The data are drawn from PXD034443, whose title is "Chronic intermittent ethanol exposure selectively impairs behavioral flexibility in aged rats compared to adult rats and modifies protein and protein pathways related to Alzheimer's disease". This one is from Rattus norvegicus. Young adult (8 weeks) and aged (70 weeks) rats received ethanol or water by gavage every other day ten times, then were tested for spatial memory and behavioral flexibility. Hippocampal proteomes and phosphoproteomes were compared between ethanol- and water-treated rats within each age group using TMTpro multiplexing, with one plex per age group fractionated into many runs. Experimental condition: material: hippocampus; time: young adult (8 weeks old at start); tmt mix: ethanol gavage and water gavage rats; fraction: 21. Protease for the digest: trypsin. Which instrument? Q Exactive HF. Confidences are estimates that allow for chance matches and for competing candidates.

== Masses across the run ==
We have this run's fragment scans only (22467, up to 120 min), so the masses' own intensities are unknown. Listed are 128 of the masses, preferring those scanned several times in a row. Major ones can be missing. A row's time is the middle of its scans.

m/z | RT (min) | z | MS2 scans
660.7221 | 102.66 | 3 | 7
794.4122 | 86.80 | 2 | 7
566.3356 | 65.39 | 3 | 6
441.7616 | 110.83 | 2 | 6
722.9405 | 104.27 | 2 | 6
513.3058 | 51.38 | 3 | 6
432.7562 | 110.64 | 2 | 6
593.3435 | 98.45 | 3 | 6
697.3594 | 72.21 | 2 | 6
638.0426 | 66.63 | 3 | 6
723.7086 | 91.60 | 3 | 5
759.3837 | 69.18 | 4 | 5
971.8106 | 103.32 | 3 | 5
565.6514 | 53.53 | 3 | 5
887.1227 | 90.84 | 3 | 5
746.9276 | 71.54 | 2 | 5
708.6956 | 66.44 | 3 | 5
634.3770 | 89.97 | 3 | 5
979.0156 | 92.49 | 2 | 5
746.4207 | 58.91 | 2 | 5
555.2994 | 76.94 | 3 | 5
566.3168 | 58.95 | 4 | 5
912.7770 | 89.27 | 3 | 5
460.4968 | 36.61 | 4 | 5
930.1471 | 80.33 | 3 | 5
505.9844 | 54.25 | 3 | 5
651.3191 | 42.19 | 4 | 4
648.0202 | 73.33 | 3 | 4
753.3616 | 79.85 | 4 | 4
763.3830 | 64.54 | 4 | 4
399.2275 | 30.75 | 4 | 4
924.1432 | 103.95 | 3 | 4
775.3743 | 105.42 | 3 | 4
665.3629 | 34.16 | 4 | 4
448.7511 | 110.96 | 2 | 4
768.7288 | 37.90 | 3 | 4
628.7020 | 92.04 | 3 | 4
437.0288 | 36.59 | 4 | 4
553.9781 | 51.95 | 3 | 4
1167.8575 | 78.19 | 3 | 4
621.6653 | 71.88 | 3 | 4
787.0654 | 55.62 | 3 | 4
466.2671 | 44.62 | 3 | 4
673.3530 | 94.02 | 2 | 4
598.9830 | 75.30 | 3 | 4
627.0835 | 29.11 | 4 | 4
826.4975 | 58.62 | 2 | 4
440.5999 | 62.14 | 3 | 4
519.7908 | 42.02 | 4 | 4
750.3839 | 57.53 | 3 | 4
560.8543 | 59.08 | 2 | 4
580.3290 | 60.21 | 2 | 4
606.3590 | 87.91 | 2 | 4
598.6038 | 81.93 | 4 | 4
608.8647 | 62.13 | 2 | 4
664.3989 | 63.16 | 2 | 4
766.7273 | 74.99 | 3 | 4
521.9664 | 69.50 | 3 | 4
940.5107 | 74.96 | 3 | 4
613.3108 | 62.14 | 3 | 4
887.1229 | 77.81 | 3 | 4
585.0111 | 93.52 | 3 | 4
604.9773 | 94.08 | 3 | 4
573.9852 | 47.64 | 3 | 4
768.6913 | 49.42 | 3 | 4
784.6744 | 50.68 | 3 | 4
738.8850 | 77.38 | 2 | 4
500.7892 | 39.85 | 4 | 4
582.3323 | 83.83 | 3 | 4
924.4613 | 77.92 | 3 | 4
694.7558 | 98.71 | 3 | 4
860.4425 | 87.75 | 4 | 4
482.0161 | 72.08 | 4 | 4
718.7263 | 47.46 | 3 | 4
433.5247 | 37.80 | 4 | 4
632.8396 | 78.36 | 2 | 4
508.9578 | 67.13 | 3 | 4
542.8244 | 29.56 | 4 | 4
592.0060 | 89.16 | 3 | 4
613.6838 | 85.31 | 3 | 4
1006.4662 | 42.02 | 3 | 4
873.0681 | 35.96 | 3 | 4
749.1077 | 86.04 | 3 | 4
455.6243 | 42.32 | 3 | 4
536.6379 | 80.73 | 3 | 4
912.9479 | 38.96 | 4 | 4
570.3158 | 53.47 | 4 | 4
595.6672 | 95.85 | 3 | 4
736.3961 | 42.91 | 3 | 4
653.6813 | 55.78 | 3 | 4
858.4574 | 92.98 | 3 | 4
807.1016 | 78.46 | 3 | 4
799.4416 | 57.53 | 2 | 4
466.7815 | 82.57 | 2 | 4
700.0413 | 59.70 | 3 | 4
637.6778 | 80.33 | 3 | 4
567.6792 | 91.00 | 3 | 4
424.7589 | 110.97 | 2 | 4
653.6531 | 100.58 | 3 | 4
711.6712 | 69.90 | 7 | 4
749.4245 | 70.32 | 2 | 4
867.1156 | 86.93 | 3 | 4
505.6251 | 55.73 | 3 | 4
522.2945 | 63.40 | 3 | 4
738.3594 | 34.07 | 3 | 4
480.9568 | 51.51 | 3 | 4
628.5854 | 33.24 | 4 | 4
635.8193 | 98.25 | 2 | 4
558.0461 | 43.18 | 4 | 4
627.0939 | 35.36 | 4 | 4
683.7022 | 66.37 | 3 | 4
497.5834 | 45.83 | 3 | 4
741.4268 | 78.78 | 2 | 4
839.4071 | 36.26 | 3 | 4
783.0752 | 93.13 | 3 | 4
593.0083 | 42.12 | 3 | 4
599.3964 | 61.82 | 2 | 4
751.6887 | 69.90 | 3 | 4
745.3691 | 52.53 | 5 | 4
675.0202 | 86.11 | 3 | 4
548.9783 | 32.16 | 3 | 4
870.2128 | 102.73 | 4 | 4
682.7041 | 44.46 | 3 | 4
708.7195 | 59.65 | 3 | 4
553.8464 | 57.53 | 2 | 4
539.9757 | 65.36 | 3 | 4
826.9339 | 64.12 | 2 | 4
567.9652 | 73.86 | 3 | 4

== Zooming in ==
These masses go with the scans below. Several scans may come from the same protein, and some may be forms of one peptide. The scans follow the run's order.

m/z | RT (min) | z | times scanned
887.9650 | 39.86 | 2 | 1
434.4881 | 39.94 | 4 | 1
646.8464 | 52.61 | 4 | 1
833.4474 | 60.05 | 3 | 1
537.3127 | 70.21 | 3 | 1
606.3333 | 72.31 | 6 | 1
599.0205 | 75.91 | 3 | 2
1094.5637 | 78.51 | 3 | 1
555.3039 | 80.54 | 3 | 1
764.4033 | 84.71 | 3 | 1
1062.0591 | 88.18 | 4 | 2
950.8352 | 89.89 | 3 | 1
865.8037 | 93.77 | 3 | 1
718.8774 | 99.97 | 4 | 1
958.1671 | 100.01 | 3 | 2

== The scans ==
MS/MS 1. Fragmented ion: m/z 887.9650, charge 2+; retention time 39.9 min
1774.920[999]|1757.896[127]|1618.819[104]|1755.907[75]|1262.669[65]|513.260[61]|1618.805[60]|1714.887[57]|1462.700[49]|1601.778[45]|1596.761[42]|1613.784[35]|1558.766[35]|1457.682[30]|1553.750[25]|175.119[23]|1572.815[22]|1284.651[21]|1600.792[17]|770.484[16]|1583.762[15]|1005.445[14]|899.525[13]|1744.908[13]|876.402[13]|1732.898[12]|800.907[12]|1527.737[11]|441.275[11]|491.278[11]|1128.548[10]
Call: (tmtpro)-ADFSEEYK(tmtpro)R plus a sodium ion in place of a proton (+21.982 Da), site not determined [40%]
Protein: 2',3'-cyclic-nucleotide 3'-phosphodiesterase (Cnp, P13233), if the peptide is right
Annotated peaks: y1 = 175.119; b2 = 513.260; y3 = 770.484; b8^2 = 800.907; b5 = 876.402; y4 = 899.525; b6 = 1005.445; y7 = 1262.669; prec = 1774.920

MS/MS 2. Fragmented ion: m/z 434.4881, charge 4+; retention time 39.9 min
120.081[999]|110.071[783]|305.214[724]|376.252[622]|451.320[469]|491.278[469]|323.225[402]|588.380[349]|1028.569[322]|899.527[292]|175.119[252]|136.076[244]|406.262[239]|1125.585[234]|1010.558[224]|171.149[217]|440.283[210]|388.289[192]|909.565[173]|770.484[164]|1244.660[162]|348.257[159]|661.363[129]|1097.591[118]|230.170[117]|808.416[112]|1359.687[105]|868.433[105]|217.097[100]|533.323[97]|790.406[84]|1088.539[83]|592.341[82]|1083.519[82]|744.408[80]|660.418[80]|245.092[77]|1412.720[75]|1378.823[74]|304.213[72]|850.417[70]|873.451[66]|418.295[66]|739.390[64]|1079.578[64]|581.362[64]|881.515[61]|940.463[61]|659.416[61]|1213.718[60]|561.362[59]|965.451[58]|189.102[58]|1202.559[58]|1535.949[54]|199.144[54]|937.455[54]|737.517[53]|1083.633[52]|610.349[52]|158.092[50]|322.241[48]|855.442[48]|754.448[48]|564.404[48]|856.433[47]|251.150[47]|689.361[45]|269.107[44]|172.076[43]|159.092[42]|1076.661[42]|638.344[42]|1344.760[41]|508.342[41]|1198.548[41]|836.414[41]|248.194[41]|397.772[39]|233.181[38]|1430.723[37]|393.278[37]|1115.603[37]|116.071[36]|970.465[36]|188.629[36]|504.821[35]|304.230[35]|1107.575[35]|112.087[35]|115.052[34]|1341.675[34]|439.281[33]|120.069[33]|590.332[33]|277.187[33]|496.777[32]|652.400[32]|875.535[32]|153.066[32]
Call: (tmtpro)-ADFS(-h2o)EEYK(tmtpro)R [90%]
Protein: 2',3'-cyclic-nucleotide 3'-phosphodiesterase (Cnp, P13233)
Annotated peaks: imm R-NH3 = 112.087; imm F = 120.081; imm Y = 136.076; y1-NH3 = 158.092; y1 = 175.119; y2^2 = 304.213; cleaved tag = 305.214; a1 = 348.257; b1 = 376.252; b2 = 491.278; a3 = 610.349; b3 = 638.344; b4-H2O = 689.361; y3 = 770.484; a5 = 808.416; b5 = 836.414; y4-H2O = 881.515; y4 = 899.527; a6 = 937.455; b6 = 965.451; y5-H2O = 1010.558; y5 = 1028.569; y6-H2O = 1079.578; y6 = 1097.591; y7 = 1244.660; y8-H2O = 1341.675; y8 = 1359.687

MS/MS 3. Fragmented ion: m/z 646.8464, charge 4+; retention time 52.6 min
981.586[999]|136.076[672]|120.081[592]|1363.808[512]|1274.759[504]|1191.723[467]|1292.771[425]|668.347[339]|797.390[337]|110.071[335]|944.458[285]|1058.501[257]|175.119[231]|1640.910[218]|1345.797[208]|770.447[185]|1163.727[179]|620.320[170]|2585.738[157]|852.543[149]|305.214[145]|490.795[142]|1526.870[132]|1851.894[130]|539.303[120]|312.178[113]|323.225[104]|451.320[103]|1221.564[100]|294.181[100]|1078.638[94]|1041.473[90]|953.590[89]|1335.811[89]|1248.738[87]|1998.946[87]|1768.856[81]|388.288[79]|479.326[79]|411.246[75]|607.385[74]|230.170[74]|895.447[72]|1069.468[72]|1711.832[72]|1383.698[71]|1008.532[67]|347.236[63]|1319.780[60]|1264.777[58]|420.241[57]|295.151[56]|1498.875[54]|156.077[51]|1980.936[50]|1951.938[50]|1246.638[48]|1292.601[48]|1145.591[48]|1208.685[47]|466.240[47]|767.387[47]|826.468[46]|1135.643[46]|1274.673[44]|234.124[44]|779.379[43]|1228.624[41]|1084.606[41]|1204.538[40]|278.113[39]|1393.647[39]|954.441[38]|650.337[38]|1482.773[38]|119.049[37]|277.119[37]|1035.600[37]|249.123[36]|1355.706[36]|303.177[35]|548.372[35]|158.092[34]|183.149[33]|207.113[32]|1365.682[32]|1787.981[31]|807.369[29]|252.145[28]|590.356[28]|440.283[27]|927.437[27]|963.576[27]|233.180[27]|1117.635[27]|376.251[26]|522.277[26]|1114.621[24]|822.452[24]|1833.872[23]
Call: (tmtpro)-DK(tmtpro)EPLTAYNFEEQVHR [99%]
Protein: Multiple inositol polyphosphate phosphatase 1 (Minpp1, O35217)
Annotated peaks: imm H = 110.071; imm F = 120.081; imm Y = 136.076; y1-NH3 = 158.092; y1 = 175.119; internal-FE-CO = 249.123; internal-FE = 277.119; internal-YN = 278.113; y2-NH3 = 295.151; cleaved tag = 305.214; y2 = 312.178; y3 = 411.246; b1 = 420.241; y4-NH3 = 522.277; y4 = 539.303; y5-H2O = 650.337; y5 = 668.347; y6-H2O = 779.379; y6 = 797.390; b2 = 852.543; y7-NH3 = 927.437; y7 = 944.458; a3 = 953.590; b3-H2O = 963.576; b3 = 981.586; y8-NH3 = 1041.473; y8 = 1058.501; b4 = 1078.638; a5 = 1163.727; b5 = 1191.723; y9-NH3 = 1204.538; y9 = 1221.564; a6 = 1264.777; b6-H2O = 1274.759; y10 = 1292.601; b6 = 1292.771; a7 = 1335.811; b7-H2O = 1345.797; b7 = 1363.808; y11 = 1393.647; a8 = 1498.875; b8 = 1526.870; b9 = 1640.910; b10 = 1787.981

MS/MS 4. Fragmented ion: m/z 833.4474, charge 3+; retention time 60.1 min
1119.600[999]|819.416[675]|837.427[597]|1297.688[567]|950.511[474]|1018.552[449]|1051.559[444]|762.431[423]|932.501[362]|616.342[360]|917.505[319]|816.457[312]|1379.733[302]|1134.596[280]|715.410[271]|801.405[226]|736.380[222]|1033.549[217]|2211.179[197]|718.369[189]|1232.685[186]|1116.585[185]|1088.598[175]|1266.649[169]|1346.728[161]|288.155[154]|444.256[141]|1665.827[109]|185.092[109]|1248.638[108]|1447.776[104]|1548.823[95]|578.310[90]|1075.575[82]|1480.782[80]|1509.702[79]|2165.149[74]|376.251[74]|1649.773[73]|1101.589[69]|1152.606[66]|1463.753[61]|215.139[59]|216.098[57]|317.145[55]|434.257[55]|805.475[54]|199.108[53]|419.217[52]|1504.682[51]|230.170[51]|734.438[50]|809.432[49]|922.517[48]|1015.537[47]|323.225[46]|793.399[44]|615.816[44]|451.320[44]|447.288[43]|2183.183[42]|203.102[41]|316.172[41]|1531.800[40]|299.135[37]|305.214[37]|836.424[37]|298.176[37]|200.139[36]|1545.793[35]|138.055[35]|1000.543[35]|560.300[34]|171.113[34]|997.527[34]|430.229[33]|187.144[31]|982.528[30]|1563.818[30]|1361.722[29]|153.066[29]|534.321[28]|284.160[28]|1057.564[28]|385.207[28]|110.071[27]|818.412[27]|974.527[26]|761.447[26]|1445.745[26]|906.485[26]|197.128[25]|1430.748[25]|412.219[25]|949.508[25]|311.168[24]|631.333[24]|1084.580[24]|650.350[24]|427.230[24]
Call: (tmtpro)-EGSASTITTNITTTTVATRPTA [99%]
Protein: IQ motif and SEC7 domain-containing protein 3 (Iqsec3, A6ILC8)
Annotated peaks: internal-VA = 171.113; internal-TT-H2O = 185.092; internal-TI-CO = 187.144; internal-TI-H2O = 197.128; internal-PT = 199.108; internal-TT = 203.102; internal-TI = 215.139; internal-TN = 216.098; y3 = 288.155; internal-TTN-H2O = 299.135; cleaved tag = 305.214; internal-TTN = 317.145; y4-NH3 = 427.230; internal-ITTN = 430.229; b1 = 434.257; y4 = 444.256; y11^2 = 560.300; b3 = 578.310; y6 = 616.342; b4-H2O = 631.333; y7 = 715.410; b5-H2O = 718.369; b5 = 736.380; a6 = 809.432; y8 = 816.457; b6-H2O = 819.416; b6 = 837.427; y9 = 917.505; a7 = 922.517; b7-H2O = 932.501; b7 = 950.511; y10-H2O = 1000.543; y10 = 1018.552; b8-H2O = 1033.549; b8 = 1051.559; y11-H2O = 1101.589; y11 = 1119.600; b9-H2O = 1134.596; b9 = 1152.606; y12 = 1232.685; b10-H2O = 1248.638; b10 = 1266.649; y13 = 1346.728; b11-H2O = 1361.722; b11 = 1379.733; y14-NH3 = 1430.748; y14 = 1447.776; b12-NH3 = 1463.753; b12 = 1480.782; y15-NH3 = 1531.800; y15 = 1548.823; b13-H2O = 1563.818; a19 = 2183.183; b19 = 2211.179

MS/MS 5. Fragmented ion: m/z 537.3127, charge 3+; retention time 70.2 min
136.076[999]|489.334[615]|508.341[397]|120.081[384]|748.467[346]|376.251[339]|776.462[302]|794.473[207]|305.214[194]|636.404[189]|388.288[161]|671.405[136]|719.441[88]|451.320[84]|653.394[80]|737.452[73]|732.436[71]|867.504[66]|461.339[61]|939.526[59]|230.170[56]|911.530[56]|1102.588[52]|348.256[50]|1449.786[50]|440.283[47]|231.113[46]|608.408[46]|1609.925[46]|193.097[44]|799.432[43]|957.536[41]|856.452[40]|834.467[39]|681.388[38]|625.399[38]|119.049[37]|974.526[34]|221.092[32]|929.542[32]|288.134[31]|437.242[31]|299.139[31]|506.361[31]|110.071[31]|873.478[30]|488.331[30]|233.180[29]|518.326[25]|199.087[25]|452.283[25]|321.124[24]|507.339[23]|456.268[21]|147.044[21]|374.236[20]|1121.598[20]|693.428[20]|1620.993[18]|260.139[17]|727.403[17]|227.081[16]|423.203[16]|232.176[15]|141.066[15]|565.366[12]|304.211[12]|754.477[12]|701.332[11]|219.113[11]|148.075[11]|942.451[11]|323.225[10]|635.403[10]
Call: none found

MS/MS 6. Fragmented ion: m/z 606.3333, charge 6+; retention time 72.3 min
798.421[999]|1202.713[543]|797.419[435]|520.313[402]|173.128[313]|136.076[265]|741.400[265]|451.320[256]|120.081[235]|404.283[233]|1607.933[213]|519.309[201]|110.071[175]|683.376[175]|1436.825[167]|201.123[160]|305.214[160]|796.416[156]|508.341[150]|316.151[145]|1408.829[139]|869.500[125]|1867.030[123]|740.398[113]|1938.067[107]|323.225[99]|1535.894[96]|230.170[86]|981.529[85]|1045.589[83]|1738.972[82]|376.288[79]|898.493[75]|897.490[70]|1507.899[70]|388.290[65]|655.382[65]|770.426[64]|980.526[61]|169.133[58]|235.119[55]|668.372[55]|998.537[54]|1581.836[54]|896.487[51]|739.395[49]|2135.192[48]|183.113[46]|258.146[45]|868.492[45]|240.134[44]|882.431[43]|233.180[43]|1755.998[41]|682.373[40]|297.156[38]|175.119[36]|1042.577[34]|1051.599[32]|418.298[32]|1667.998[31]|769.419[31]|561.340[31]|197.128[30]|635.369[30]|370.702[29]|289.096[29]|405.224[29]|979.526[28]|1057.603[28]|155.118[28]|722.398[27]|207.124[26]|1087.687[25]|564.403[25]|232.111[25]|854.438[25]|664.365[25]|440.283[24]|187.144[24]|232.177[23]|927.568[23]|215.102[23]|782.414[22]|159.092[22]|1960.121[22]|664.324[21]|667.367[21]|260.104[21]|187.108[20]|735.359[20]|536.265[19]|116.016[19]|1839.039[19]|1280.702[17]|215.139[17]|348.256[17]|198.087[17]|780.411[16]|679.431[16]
Call: (tmtpro)-VNHK(tmtpro)DPHVAMQALTLLGAC(cam)VSNC(cam)GK(tmtpro) [90%]
Protein: RCG55706 (Stam, A0A0G2K9W6)
Annotated peaks: imm H = 110.071; internal-GAC(cam) = 289.096; cleaved tag = 305.214; a1 = 376.288; b1 = 404.283; internal-PHVA = 405.224; y1 = 451.320; y2 = 508.341; internal-PHVAM = 536.265; b3 = 655.382; internal-PHVAMQ = 664.324; y3 = 668.372; y4 = 782.414; b4 = 1087.687; b5 = 1202.713; a7 = 1408.829; b7 = 1436.825; a8 = 1507.899; b8 = 1535.894

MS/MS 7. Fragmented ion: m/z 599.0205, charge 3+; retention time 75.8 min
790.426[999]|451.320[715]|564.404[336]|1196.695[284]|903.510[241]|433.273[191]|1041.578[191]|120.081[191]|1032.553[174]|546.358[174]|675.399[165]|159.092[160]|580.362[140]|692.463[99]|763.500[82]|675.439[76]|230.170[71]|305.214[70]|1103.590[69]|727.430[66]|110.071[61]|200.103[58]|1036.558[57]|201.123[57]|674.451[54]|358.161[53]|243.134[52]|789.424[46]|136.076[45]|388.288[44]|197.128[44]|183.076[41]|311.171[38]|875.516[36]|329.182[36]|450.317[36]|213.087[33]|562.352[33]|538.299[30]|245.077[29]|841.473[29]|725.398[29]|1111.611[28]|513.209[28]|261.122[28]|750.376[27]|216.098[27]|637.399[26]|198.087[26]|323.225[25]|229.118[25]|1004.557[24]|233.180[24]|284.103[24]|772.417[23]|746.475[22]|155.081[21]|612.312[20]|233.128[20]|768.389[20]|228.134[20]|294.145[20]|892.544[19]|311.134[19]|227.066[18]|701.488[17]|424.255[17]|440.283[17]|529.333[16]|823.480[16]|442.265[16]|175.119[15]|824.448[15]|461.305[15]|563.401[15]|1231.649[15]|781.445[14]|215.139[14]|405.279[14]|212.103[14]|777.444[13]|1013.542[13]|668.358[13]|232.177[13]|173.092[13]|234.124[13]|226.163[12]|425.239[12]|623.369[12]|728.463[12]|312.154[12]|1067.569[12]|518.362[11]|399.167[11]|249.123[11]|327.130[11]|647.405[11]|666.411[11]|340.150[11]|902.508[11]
Call: (tmtpro)-QLEDLEAQLK(tmtpro) [99%]
Protein: Paladin (Pald1, D3ZCT5)
Annotated peaks: internal-AQ = 200.103; internal-DL-CO = 201.123; internal-LE-CO = 215.139; y1^2 = 226.163; internal-ED-H2O = 227.066; internal-DL = 229.118; internal-LE = 243.134; internal-ED = 245.077; cleaved tag = 305.214; internal-LED-H2O = 340.150; internal-LED = 358.161; a1 = 405.279; b1 = 433.273; y1 = 451.320; a2 = 518.362; b2-NH3 = 529.333; b2 = 546.358; y2 = 564.404; a3 = 647.405; y3-H2O = 674.451; b3 = 675.399; y3-NH3 = 675.439; y3 = 692.463; y4-NH3 = 746.475; y4 = 763.500; b4-H2O = 772.417; b4 = 790.426; y5-NH3 = 875.516; y5 = 892.544; b5 = 903.510; a6 = 1004.557; b6 = 1032.553; b7 = 1103.590; b8 = 1231.649

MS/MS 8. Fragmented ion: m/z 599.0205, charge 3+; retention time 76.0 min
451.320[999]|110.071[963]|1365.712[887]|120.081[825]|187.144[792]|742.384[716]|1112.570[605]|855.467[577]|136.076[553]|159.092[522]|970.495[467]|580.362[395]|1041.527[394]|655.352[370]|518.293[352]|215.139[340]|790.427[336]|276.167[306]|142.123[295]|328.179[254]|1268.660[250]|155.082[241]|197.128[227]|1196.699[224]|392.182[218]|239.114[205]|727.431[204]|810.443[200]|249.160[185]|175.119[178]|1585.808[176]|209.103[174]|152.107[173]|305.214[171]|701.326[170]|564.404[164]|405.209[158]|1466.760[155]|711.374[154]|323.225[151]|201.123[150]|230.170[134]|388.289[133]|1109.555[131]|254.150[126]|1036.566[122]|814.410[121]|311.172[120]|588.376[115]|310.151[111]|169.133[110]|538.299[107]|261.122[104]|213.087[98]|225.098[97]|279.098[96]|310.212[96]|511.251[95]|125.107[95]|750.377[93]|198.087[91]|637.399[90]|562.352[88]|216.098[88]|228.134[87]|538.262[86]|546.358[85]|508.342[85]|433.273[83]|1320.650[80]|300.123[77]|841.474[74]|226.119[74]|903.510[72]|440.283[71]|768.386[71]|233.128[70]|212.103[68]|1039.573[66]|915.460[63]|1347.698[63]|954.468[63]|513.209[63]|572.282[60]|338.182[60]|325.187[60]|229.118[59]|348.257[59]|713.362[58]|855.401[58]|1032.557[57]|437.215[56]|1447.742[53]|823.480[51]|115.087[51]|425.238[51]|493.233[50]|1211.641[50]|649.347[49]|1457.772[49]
The same precursor as scan 7 and at about the same time. Recurring here: scan 7's b1, b2, b4, b5, b6, y1 and y2.
Call: (tmtpro)-QLEDLEAQLK(tmtpro) [90%]
Protein: Paladin (Pald1, D3ZCT5)
Annotated peaks: cleaved tag = 305.214; b1 = 433.273; y1 = 451.320; b2 = 546.358; y2 = 564.404; b4 = 790.427; b5 = 903.510; b6 = 1032.557

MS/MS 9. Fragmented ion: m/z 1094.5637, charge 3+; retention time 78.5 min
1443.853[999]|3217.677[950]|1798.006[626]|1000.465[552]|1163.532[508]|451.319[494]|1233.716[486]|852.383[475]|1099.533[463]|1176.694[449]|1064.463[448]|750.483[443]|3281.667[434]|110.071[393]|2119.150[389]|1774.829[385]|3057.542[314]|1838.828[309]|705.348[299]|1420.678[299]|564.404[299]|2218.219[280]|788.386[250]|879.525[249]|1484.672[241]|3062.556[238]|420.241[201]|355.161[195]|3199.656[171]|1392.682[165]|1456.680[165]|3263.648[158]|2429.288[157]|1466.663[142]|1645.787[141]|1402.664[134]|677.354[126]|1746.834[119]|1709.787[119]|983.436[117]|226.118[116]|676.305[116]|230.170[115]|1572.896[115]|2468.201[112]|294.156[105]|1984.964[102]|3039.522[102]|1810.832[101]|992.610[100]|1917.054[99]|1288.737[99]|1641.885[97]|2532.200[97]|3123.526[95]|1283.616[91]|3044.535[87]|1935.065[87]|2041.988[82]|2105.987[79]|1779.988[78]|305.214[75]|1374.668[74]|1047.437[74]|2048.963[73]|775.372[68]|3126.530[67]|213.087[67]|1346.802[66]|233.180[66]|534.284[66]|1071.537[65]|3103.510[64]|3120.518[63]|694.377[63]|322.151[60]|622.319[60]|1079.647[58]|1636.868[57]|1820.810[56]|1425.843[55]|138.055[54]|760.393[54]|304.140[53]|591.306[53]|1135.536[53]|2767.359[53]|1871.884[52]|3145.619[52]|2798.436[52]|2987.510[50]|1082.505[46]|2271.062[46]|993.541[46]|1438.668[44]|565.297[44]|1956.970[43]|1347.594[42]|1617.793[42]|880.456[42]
Call: (tmtpro)-DNGNM(ox)PDVPSHPQEPLGPSLEWLK(tmtpro) [50%] / (tmtpro)-DNGNM(ox)PDVPSHPQEPLGPSLEWIK(tmtpro) [50%]
Mass alone cannot separate the I and L versions.
Protein: NADH dehydrogenase [ubiquinone] 1 alpha subcomplex subunit 3 (Ndufa3, A0ABK0M3U7)
Annotated peaks, taking the likeliest candidate: imm H = 110.071; internal-PD = 213.087; internal-PQ = 226.118; internal-PSH-H2O = 304.140; cleaved tag = 305.214; internal-PSH = 322.151; internal-PQE = 355.161; b1 = 420.241; y1 = 451.319; b2 = 534.284; y2 = 564.404; internal-PQEPL = 565.297; b3 = 591.306; internal-PQEPLG = 622.319; internal-PSHPQE = 676.305; a4 = 677.354; b4 = 705.348; y3 = 750.483; b5-CH4SO = 788.386; b5 = 852.383; y4 = 879.525; y5 = 992.610; b7-CH4SO = 1000.465; b7-NH3 = 1047.437; b7 = 1064.463; y6 = 1079.647; b8-CH4SO = 1099.533; a8 = 1135.536; b8 = 1163.532; y7 = 1176.694; y8 = 1233.716; b10-CH4SO = 1283.616; y9 = 1346.802; b11-CH4SO = 1420.678; y10-H2O = 1425.843; y10 = 1443.853; a11 = 1456.680; b11-H2O = 1466.663; b11 = 1484.672; y11 = 1572.896; b13-CH4SO = 1645.787; b13 = 1709.787; b14-CH4SO = 1774.829; y13-H2O = 1779.988; y13 = 1798.006; a14 = 1810.832; b14-H2O = 1820.810; b14 = 1838.828; b15-CH4SO = 1871.884; y14-H2O = 1917.054; y14 = 1935.065; b16-CH4SO = 1984.964; b17-CH4SO = 2041.988; b16 = 2048.963; b17 = 2105.987; y16 = 2119.150; y17 = 2218.219; b21-CH4SO = 2468.201; b21 = 2532.200; b23-CH4SO = 2767.359; y23-CH4SO = 2798.436; prec = 3281.667

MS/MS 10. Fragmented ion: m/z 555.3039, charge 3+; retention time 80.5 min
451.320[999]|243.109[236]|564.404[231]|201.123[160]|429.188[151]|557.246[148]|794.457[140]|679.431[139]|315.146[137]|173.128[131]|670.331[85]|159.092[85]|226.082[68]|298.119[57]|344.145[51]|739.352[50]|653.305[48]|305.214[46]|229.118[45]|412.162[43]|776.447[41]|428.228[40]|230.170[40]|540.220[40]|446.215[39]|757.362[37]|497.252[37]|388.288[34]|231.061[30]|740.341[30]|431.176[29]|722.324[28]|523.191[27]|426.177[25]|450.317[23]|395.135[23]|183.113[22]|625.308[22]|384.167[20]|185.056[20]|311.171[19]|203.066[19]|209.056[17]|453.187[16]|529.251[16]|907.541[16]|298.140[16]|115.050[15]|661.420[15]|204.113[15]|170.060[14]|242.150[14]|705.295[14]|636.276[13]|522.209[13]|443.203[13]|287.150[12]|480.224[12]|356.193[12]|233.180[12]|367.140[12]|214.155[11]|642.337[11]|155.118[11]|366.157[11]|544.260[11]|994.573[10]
Call: NQWQLSLDDLK(tmtpro) [99%]
Protein: 2',3'-cyclic-nucleotide 3'-phosphodiesterase (Cnp, P13233)
Annotated peaks: imm W = 159.092; internal-LS-CO = 173.128; internal-LS-H2O = 183.113; internal-LS = 201.123; internal-DD-CO = 203.066; internal-QL-CO = 214.155; b2-NH3 = 226.082; internal-LD = 229.118; internal-DD = 231.061; internal-QL = 242.150; b2 = 243.109; internal-QW-CO = 287.150; cleaved tag = 305.214; internal-QW = 315.146; internal-LDD = 344.145; b3-NH3 = 412.162; internal-WQL = 428.228; b3 = 429.188; internal-SLDD = 431.176; internal-QWQ = 443.203; y1 = 451.320; a4 = 529.251; b4-NH3 = 540.220; b4 = 557.246; y2 = 564.404; a5 = 642.337; b5-NH3 = 653.305; y3-H2O = 661.420; b5 = 670.331; y3 = 679.431; b6-H2O = 739.352; b6-NH3 = 740.341; b6 = 757.362; y4-H2O = 776.447; y4 = 794.457; y5 = 907.541; y6 = 994.573

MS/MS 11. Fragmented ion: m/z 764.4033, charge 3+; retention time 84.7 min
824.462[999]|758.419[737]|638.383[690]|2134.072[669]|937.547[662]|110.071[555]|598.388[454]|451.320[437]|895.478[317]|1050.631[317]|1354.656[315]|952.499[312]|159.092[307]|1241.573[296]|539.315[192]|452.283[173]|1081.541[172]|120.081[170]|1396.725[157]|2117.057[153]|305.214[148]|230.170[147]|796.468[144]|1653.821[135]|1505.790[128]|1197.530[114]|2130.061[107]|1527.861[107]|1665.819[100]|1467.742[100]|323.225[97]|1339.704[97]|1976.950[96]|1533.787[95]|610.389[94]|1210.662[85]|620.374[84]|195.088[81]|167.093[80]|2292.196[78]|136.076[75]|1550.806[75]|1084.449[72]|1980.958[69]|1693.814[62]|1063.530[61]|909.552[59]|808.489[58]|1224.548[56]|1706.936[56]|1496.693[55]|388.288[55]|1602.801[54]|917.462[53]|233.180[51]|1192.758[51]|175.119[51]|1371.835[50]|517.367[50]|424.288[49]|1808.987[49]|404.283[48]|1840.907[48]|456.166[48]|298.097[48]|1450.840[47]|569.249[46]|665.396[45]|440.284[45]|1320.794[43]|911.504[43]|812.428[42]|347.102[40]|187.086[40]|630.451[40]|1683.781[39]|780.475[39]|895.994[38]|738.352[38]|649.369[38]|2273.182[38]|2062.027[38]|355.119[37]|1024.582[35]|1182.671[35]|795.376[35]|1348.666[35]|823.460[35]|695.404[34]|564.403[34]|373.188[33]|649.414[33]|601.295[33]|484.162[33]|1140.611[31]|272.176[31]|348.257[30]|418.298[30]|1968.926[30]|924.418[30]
Call: (tmtpro)-FSVWILC(cam)EGHC(cam)FK(tmtpro) [99%]
Protein: Galectin-9 (Lgals9, P97840) (or a close relative)
Annotated peaks: imm H = 110.071; imm F = 120.081; imm W = 159.092; internal-GH-CO = 167.093; internal-GH = 195.088; internal-HC(cam) = 298.097; cleaved tag = 305.214; internal-C(cam)EG = 347.102; internal-GHC(cam) = 355.119; internal-SVW = 373.188; a1 = 424.288; y1 = 451.320; b1 = 452.283; internal-C(cam)EGH = 484.162; b2 = 539.315; y2 = 598.388; a3 = 610.389; b3-H2O = 620.374; b3 = 638.383; y3 = 758.419; a4 = 796.468; b4 = 824.462; y4 = 895.478; a5 = 909.552; b5 = 937.547; y5 = 952.499; b6 = 1050.631; y6-H2O = 1063.530; y6 = 1081.541; a7 = 1182.671; b7 = 1210.662; y7-NH3 = 1224.548; y7 = 1241.573; b8 = 1339.704; y8 = 1354.656; b9 = 1396.725; y9 = 1467.742; a10 = 1505.790; b10 = 1533.787; y10 = 1653.821; a11 = 1665.819; b11 = 1693.814

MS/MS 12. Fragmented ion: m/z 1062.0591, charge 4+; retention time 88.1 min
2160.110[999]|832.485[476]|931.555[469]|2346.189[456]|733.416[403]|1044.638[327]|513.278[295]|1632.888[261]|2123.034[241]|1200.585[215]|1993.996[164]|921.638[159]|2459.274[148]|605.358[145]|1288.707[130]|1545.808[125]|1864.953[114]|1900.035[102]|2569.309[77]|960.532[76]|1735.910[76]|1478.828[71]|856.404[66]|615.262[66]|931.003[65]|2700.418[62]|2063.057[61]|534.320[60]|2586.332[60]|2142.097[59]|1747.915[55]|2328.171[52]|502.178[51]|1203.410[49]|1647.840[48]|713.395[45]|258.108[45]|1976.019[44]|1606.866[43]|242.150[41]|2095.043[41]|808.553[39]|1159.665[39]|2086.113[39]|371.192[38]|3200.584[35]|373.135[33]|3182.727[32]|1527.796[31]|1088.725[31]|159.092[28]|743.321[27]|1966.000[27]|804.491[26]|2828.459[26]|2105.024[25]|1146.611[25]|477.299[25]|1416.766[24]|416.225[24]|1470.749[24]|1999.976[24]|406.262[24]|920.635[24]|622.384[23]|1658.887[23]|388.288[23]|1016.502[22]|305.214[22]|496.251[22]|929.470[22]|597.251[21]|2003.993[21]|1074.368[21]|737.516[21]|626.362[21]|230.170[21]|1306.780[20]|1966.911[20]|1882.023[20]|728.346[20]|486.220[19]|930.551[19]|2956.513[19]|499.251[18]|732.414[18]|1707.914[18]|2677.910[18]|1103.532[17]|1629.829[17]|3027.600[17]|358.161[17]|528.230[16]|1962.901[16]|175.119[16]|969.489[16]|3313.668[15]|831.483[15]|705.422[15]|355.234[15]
Call: (tmtpro)-TAGAQVVLN(deam)EQELQLWPSDLDK(tmtpro)PSSSESLPPGSR [99%]
Protein: 2',3'-cyclic-nucleotide 3'-phosphodiesterase (Cnp, P13233)
Annotated peaks: imm W = 159.092; y1 = 175.119; internal-LQ = 242.150; internal-EQ = 258.108; cleaved tag = 305.214; internal-LQL = 355.234; internal-LN(deam)E = 358.161; internal-QEL = 371.192; internal-N(deam)EQ = 373.135; b1 = 406.262; y4 = 416.225; b2 = 477.299; internal-LN(deam)EQ = 486.220; y5-NH3 = 496.251; internal-QELQ = 499.251; internal-N(deam)EQE = 502.178; y5 = 513.278; internal-PSDLD = 528.230; b3 = 534.320; b4 = 605.358; y6 = 626.362; a5 = 705.422; y7 = 713.395; b5 = 733.416; a6 = 804.491; b6 = 832.485; y9 = 929.470; y15^2 = 931.003; b7 = 931.555; internal-PSDLDK(tmtpro) = 960.532; y10 = 1016.502; b8 = 1044.638; y11 = 1103.532; b9 = 1159.665; y12 = 1200.585; b10 = 1288.707; b11 = 1416.766; y24-NH3^2 = 1470.749; b12-H2O = 1527.796; b12 = 1545.808; b24-NH3^2 = 1606.866; y13 = 1632.888; b13 = 1658.887; y14 = 1747.915; b15-H2O = 1882.023; b15 = 1900.035; y16 = 1976.019; y17 = 2063.057; b16 = 2086.113; y18-H2O = 2142.097; y18 = 2160.110; y19-H2O = 2328.171; y19 = 2346.189; y20 = 2459.274; y21-H2O = 2569.309; y22 = 2700.418

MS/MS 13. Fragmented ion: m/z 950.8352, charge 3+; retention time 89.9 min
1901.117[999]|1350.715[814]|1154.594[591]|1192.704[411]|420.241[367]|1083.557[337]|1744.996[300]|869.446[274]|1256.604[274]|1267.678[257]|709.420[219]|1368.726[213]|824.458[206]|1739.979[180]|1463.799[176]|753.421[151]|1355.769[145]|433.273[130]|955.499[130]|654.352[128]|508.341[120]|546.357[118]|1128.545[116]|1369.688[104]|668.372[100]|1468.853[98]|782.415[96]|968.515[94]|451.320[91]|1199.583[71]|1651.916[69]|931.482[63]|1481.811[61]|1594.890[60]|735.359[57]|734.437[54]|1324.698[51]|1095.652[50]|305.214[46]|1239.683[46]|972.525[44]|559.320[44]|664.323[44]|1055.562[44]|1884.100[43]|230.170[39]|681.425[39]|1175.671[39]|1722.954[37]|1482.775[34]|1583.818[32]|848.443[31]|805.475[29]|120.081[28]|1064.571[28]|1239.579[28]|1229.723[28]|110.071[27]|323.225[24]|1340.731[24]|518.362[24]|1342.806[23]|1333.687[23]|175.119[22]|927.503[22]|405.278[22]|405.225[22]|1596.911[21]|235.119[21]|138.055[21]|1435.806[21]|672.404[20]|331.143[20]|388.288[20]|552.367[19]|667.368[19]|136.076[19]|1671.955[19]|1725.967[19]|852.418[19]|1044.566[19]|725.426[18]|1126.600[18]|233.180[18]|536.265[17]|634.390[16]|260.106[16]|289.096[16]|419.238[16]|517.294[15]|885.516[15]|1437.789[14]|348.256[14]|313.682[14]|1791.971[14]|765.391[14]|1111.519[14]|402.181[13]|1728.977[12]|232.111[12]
Against scan 6, this peptide measures about 782.47 Da lighter. Recurring here: scan 6's y1, y2, y3 and y4. Moved by the same mass: scan 6's b5 to 420.241 (b1 here), b7 to 654.352 (b3 here), b8 to 753.421 (b4 here).
Call: (tmtpro)-DPHVAMQALTLLGAC(cam)VSNC(cam)GK(tmtpro) [99%]
Protein: RCG55706 (Stam, A0A0G2K9W6)
Annotated peaks: imm H = 110.071; internal-MQ-CO = 232.111; internal-PH = 235.119; internal-MQ = 260.106; internal-GAC(cam) = 289.096; cleaved tag = 305.214; internal-AMQ = 331.143; internal-AMQA = 402.181; internal-PHVA = 405.225; b1 = 420.241; y1 = 451.320; y2 = 508.341; b2 = 517.294; internal-PHVAM = 536.265; b3 = 654.352; internal-PHVAMQ = 664.323; y3 = 668.372; a4 = 725.426; b4 = 753.421; y4-NH3 = 765.391; y4 = 782.415; b5 = 824.458; y5-NH3 = 852.418; y5 = 869.446; a6 = 927.503; b6 = 955.499; y6 = 968.515; a7 = 1055.562; b7 = 1083.557; y7-NH3 = 1111.519; a8 = 1126.600; y7 = 1128.545; b8 = 1154.594; y8 = 1199.583; y9-NH3 = 1239.579; a9 = 1239.683; y9 = 1256.604; b9 = 1267.678; a10 = 1340.731; b10-H2O = 1350.715; b10 = 1368.726; y10 = 1369.688; b11-H2O = 1463.799; b11 = 1481.811; y11 = 1482.775; y12 = 1583.818; b12 = 1594.890; b13 = 1651.916; b14 = 1722.954

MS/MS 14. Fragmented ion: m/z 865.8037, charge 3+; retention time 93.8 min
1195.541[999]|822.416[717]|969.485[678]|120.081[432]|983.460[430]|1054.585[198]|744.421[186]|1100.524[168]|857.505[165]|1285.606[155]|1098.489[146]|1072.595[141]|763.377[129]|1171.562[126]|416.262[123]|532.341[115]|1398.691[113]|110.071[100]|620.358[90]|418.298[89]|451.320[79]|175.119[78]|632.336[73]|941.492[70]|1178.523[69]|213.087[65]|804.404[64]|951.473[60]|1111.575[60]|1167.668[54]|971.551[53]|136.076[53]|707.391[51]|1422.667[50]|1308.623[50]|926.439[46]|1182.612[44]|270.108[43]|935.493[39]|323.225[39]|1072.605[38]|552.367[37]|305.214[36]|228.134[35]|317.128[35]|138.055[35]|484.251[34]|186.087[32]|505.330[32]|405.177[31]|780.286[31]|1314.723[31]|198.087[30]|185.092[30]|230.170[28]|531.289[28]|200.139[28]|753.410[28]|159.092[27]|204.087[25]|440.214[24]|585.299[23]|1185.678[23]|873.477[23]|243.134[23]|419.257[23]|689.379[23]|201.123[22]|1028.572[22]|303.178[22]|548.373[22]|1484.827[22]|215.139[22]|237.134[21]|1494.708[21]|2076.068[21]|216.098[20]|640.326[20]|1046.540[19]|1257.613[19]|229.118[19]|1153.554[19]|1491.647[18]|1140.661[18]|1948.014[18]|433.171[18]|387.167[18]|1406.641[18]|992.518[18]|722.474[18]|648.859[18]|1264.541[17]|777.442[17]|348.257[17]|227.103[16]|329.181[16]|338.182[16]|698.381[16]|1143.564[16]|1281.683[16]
Call: (tmtpro)-NLPDINTLEVAGDIQLTHVQT [99%]
Protein: Galectin-9 (Lgals9, P97840)
Annotated peaks: imm H = 110.071; cleaved tag = 305.214; y3-H2O = 329.181; b1 = 419.257; y4 = 484.251; b2 = 532.341; y5 = 585.299; y12-H2O^2 = 632.336; y6 = 698.381; b4 = 744.421; b5 = 857.505; b6 = 971.551; b7-H2O = 1054.585; b7 = 1072.595; y10 = 1111.575; b8-H2O = 1167.668; y11 = 1182.612; b8 = 1185.678; y12 = 1281.683; b9 = 1314.723; b11 = 1484.827

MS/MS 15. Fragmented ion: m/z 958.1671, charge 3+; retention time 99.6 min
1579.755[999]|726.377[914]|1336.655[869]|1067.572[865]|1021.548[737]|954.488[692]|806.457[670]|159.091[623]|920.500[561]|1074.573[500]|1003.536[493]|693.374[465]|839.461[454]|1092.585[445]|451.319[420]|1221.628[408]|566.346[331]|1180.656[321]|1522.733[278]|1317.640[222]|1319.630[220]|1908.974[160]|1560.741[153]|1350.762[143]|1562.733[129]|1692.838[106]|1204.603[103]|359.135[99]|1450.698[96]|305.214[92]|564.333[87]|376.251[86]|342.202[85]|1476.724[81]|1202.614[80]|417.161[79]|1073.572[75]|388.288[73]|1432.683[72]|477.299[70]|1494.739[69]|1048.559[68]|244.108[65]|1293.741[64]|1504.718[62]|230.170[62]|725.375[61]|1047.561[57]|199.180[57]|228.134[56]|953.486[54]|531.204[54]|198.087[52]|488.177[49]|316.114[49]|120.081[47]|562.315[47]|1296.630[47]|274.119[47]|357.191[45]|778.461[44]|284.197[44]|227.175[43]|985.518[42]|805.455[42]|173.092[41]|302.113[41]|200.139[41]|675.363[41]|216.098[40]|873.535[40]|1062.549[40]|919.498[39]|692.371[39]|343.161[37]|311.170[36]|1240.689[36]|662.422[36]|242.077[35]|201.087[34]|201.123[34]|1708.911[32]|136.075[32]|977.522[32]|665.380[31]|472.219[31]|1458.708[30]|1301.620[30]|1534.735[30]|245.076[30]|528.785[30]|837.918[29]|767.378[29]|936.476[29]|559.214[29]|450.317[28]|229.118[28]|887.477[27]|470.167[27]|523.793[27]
Call: (tmtpro)-ATSELNTAEDWGLILDIC(cam)DK(tmtpro) [99%]
Protein: RCG55706 (Stam, A0A0G2K9W6)
Annotated peaks: imm W = 159.091; internal-TA = 173.092; internal-NT-H2O = 198.087; internal-LI-CO = 199.180; internal-LN-CO = 200.139; internal-AE = 201.087; internal-LD-CO = 201.123; internal-NT = 216.098; internal-LI = 227.175; internal-LN = 228.134; internal-LD = 229.118; internal-WG = 244.108; internal-ED = 245.076; internal-IC(cam) = 274.119; internal-GLI = 284.197; internal-DW = 302.113; cleaved tag = 305.214; internal-AED = 316.114; internal-ILD = 342.202; internal-WGL = 357.191; internal-DWG = 359.135; b1 = 376.251; internal-TAED = 417.161; y1 = 451.319; internal-DWGL = 472.219; b2 = 477.299; internal-EDWG = 488.177; b3 = 564.333; y2 = 566.346; a4 = 665.380; b4-H2O = 675.363; b4 = 693.374; y3 = 726.377; a5 = 778.461; b5 = 806.457; y4 = 839.461; b6 = 920.500; y5-H2O = 936.476; y5 = 954.488; b7-H2O = 1003.536; b7 = 1021.548; y6 = 1067.572; b8-H2O = 1074.573; b8 = 1092.585; y7 = 1180.656; b9-NH3 = 1204.603; b9 = 1221.628; y8 = 1293.741; b10-NH3 = 1319.630; b10 = 1336.655; y9 = 1350.762; a11 = 1494.739; b11-H2O = 1504.718; b11 = 1522.733; b12-NH3 = 1562.733; b12 = 1579.755; b13 = 1692.838

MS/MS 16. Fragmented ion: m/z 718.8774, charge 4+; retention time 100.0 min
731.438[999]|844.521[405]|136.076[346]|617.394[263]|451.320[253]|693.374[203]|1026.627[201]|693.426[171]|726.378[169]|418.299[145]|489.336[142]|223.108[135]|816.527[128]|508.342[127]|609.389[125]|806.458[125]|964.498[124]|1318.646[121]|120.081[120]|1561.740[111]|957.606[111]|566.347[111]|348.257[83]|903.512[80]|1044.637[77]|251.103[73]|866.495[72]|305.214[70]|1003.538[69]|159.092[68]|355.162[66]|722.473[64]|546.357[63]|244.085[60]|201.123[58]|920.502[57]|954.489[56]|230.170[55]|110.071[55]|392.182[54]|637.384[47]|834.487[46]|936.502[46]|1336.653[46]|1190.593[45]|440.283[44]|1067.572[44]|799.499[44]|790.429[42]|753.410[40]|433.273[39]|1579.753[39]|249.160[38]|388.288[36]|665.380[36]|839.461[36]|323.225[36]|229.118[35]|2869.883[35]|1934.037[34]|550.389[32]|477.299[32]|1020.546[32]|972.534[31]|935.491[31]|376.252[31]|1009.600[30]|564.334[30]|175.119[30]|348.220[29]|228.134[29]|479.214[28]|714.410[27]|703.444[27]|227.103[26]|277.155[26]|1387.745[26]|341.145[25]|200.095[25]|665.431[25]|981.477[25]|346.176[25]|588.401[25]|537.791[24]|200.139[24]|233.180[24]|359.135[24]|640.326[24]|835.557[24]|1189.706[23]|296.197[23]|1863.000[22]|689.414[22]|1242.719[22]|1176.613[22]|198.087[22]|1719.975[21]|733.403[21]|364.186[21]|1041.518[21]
The same neutral mass as scan 15, in a different charge state and at about the same time. The peaks in common include that scan's b10, b12, y1, y2, y3, y4, y5 and y6.
Call: (tmtpro)-ATSELNTAEDWGLILDIC(cam)DK(tmtpro) [99%]
Protein: RCG55706 (Stam, A0A0G2K9W6)
Annotated peaks: imm W = 159.092; cleaved tag = 305.214; a1 = 348.257; internal-DWG = 359.135; b1 = 376.252; y1 = 451.320; b2 = 477.299; b3 = 564.334; y2 = 566.347; a4 = 665.380; b4 = 693.374; y3 = 726.378; b5 = 806.458; y4 = 839.461; b6 = 920.502; y5 = 954.489; b7-H2O = 1003.538; y6 = 1067.572; b10-H2O = 1318.646; b10 = 1336.653; b12-H2O = 1561.740; b12 = 1579.753

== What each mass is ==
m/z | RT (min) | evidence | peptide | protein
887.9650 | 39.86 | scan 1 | (tmtpro)-ADFSEEYK(tmtpro)R with a sodium ion in place of a proton (+21.982 Da); the site is not settled (only a guess) | Cnp, if the peptide is right
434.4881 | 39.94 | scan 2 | (tmtpro)-ADFS(-h2o)EEYK(tmtpro)R | Cnp
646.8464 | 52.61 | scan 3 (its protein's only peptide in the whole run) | (tmtpro)-DK(tmtpro)EPLTAYNFEEQVHR | Minpp1 (rests on one peptide)
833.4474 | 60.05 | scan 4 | (tmtpro)-EGSASTITTNITTTTVATRPTA | Iqsec3
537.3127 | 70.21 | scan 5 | unknown | -
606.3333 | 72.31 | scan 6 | (tmtpro)-VNHK(tmtpro)DPHVAMQALTLLGAC(cam)VSNC(cam)GK(tmtpro) | Stam
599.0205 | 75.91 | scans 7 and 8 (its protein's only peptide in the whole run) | (tmtpro)-QLEDLEAQLK(tmtpro) | Pald1 (rests on one peptide)
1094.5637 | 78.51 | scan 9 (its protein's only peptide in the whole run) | (tmtpro)-DNGNM(ox)PDVPSHPQEPLGPSLEWLK(tmtpro) (I or L uncertain) | Ndufa3 (rests on one peptide)
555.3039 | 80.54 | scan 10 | NQWQLSLDDLK(tmtpro) | Cnp
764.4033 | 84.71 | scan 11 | (tmtpro)-FSVWILC(cam)EGHC(cam)FK(tmtpro) | Lgals9 (or a close relative)
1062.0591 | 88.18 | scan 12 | (tmtpro)-TAGAQVVLN(deam)EQELQLWPSDLDK(tmtpro)PSSSESLPPGSR | Cnp
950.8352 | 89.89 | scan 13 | (tmtpro)-DPHVAMQALTLLGAC(cam)VSNC(cam)GK(tmtpro) | Stam
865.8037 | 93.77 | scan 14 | (tmtpro)-NLPDINTLEVAGDIQLTHVQT | Lgals9
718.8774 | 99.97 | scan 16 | (tmtpro)-ATSELNTAEDWGLILDIC(cam)DK(tmtpro) | Stam
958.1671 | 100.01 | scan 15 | (tmtpro)-ATSELNTAEDWGLILDIC(cam)DK(tmtpro) | Stam

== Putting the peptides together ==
- Scans 2, 10 and 12: 3 peptides of 2',3'-cyclic-nucleotide 3'-phosphodiesterase (Cnp, P13233). These scans cover residues 94-102, 164-174 and 294-327 of its 420 residues. Scan 1 may belong here too.
- Scans 6, 13, 15 and 16: 3 peptides of RCG55706 (Stam, A0A0G2K9W6). These scans cover residues 16-35 and 54-78 of its 547 residues.
- Scans 11 and 14: 2 peptides of Galectin-9 (Lgals9, P97840). These scans cover residues 305-317 and 334-354 of its 354 residues. 1 of the peptides could also come from a close relative.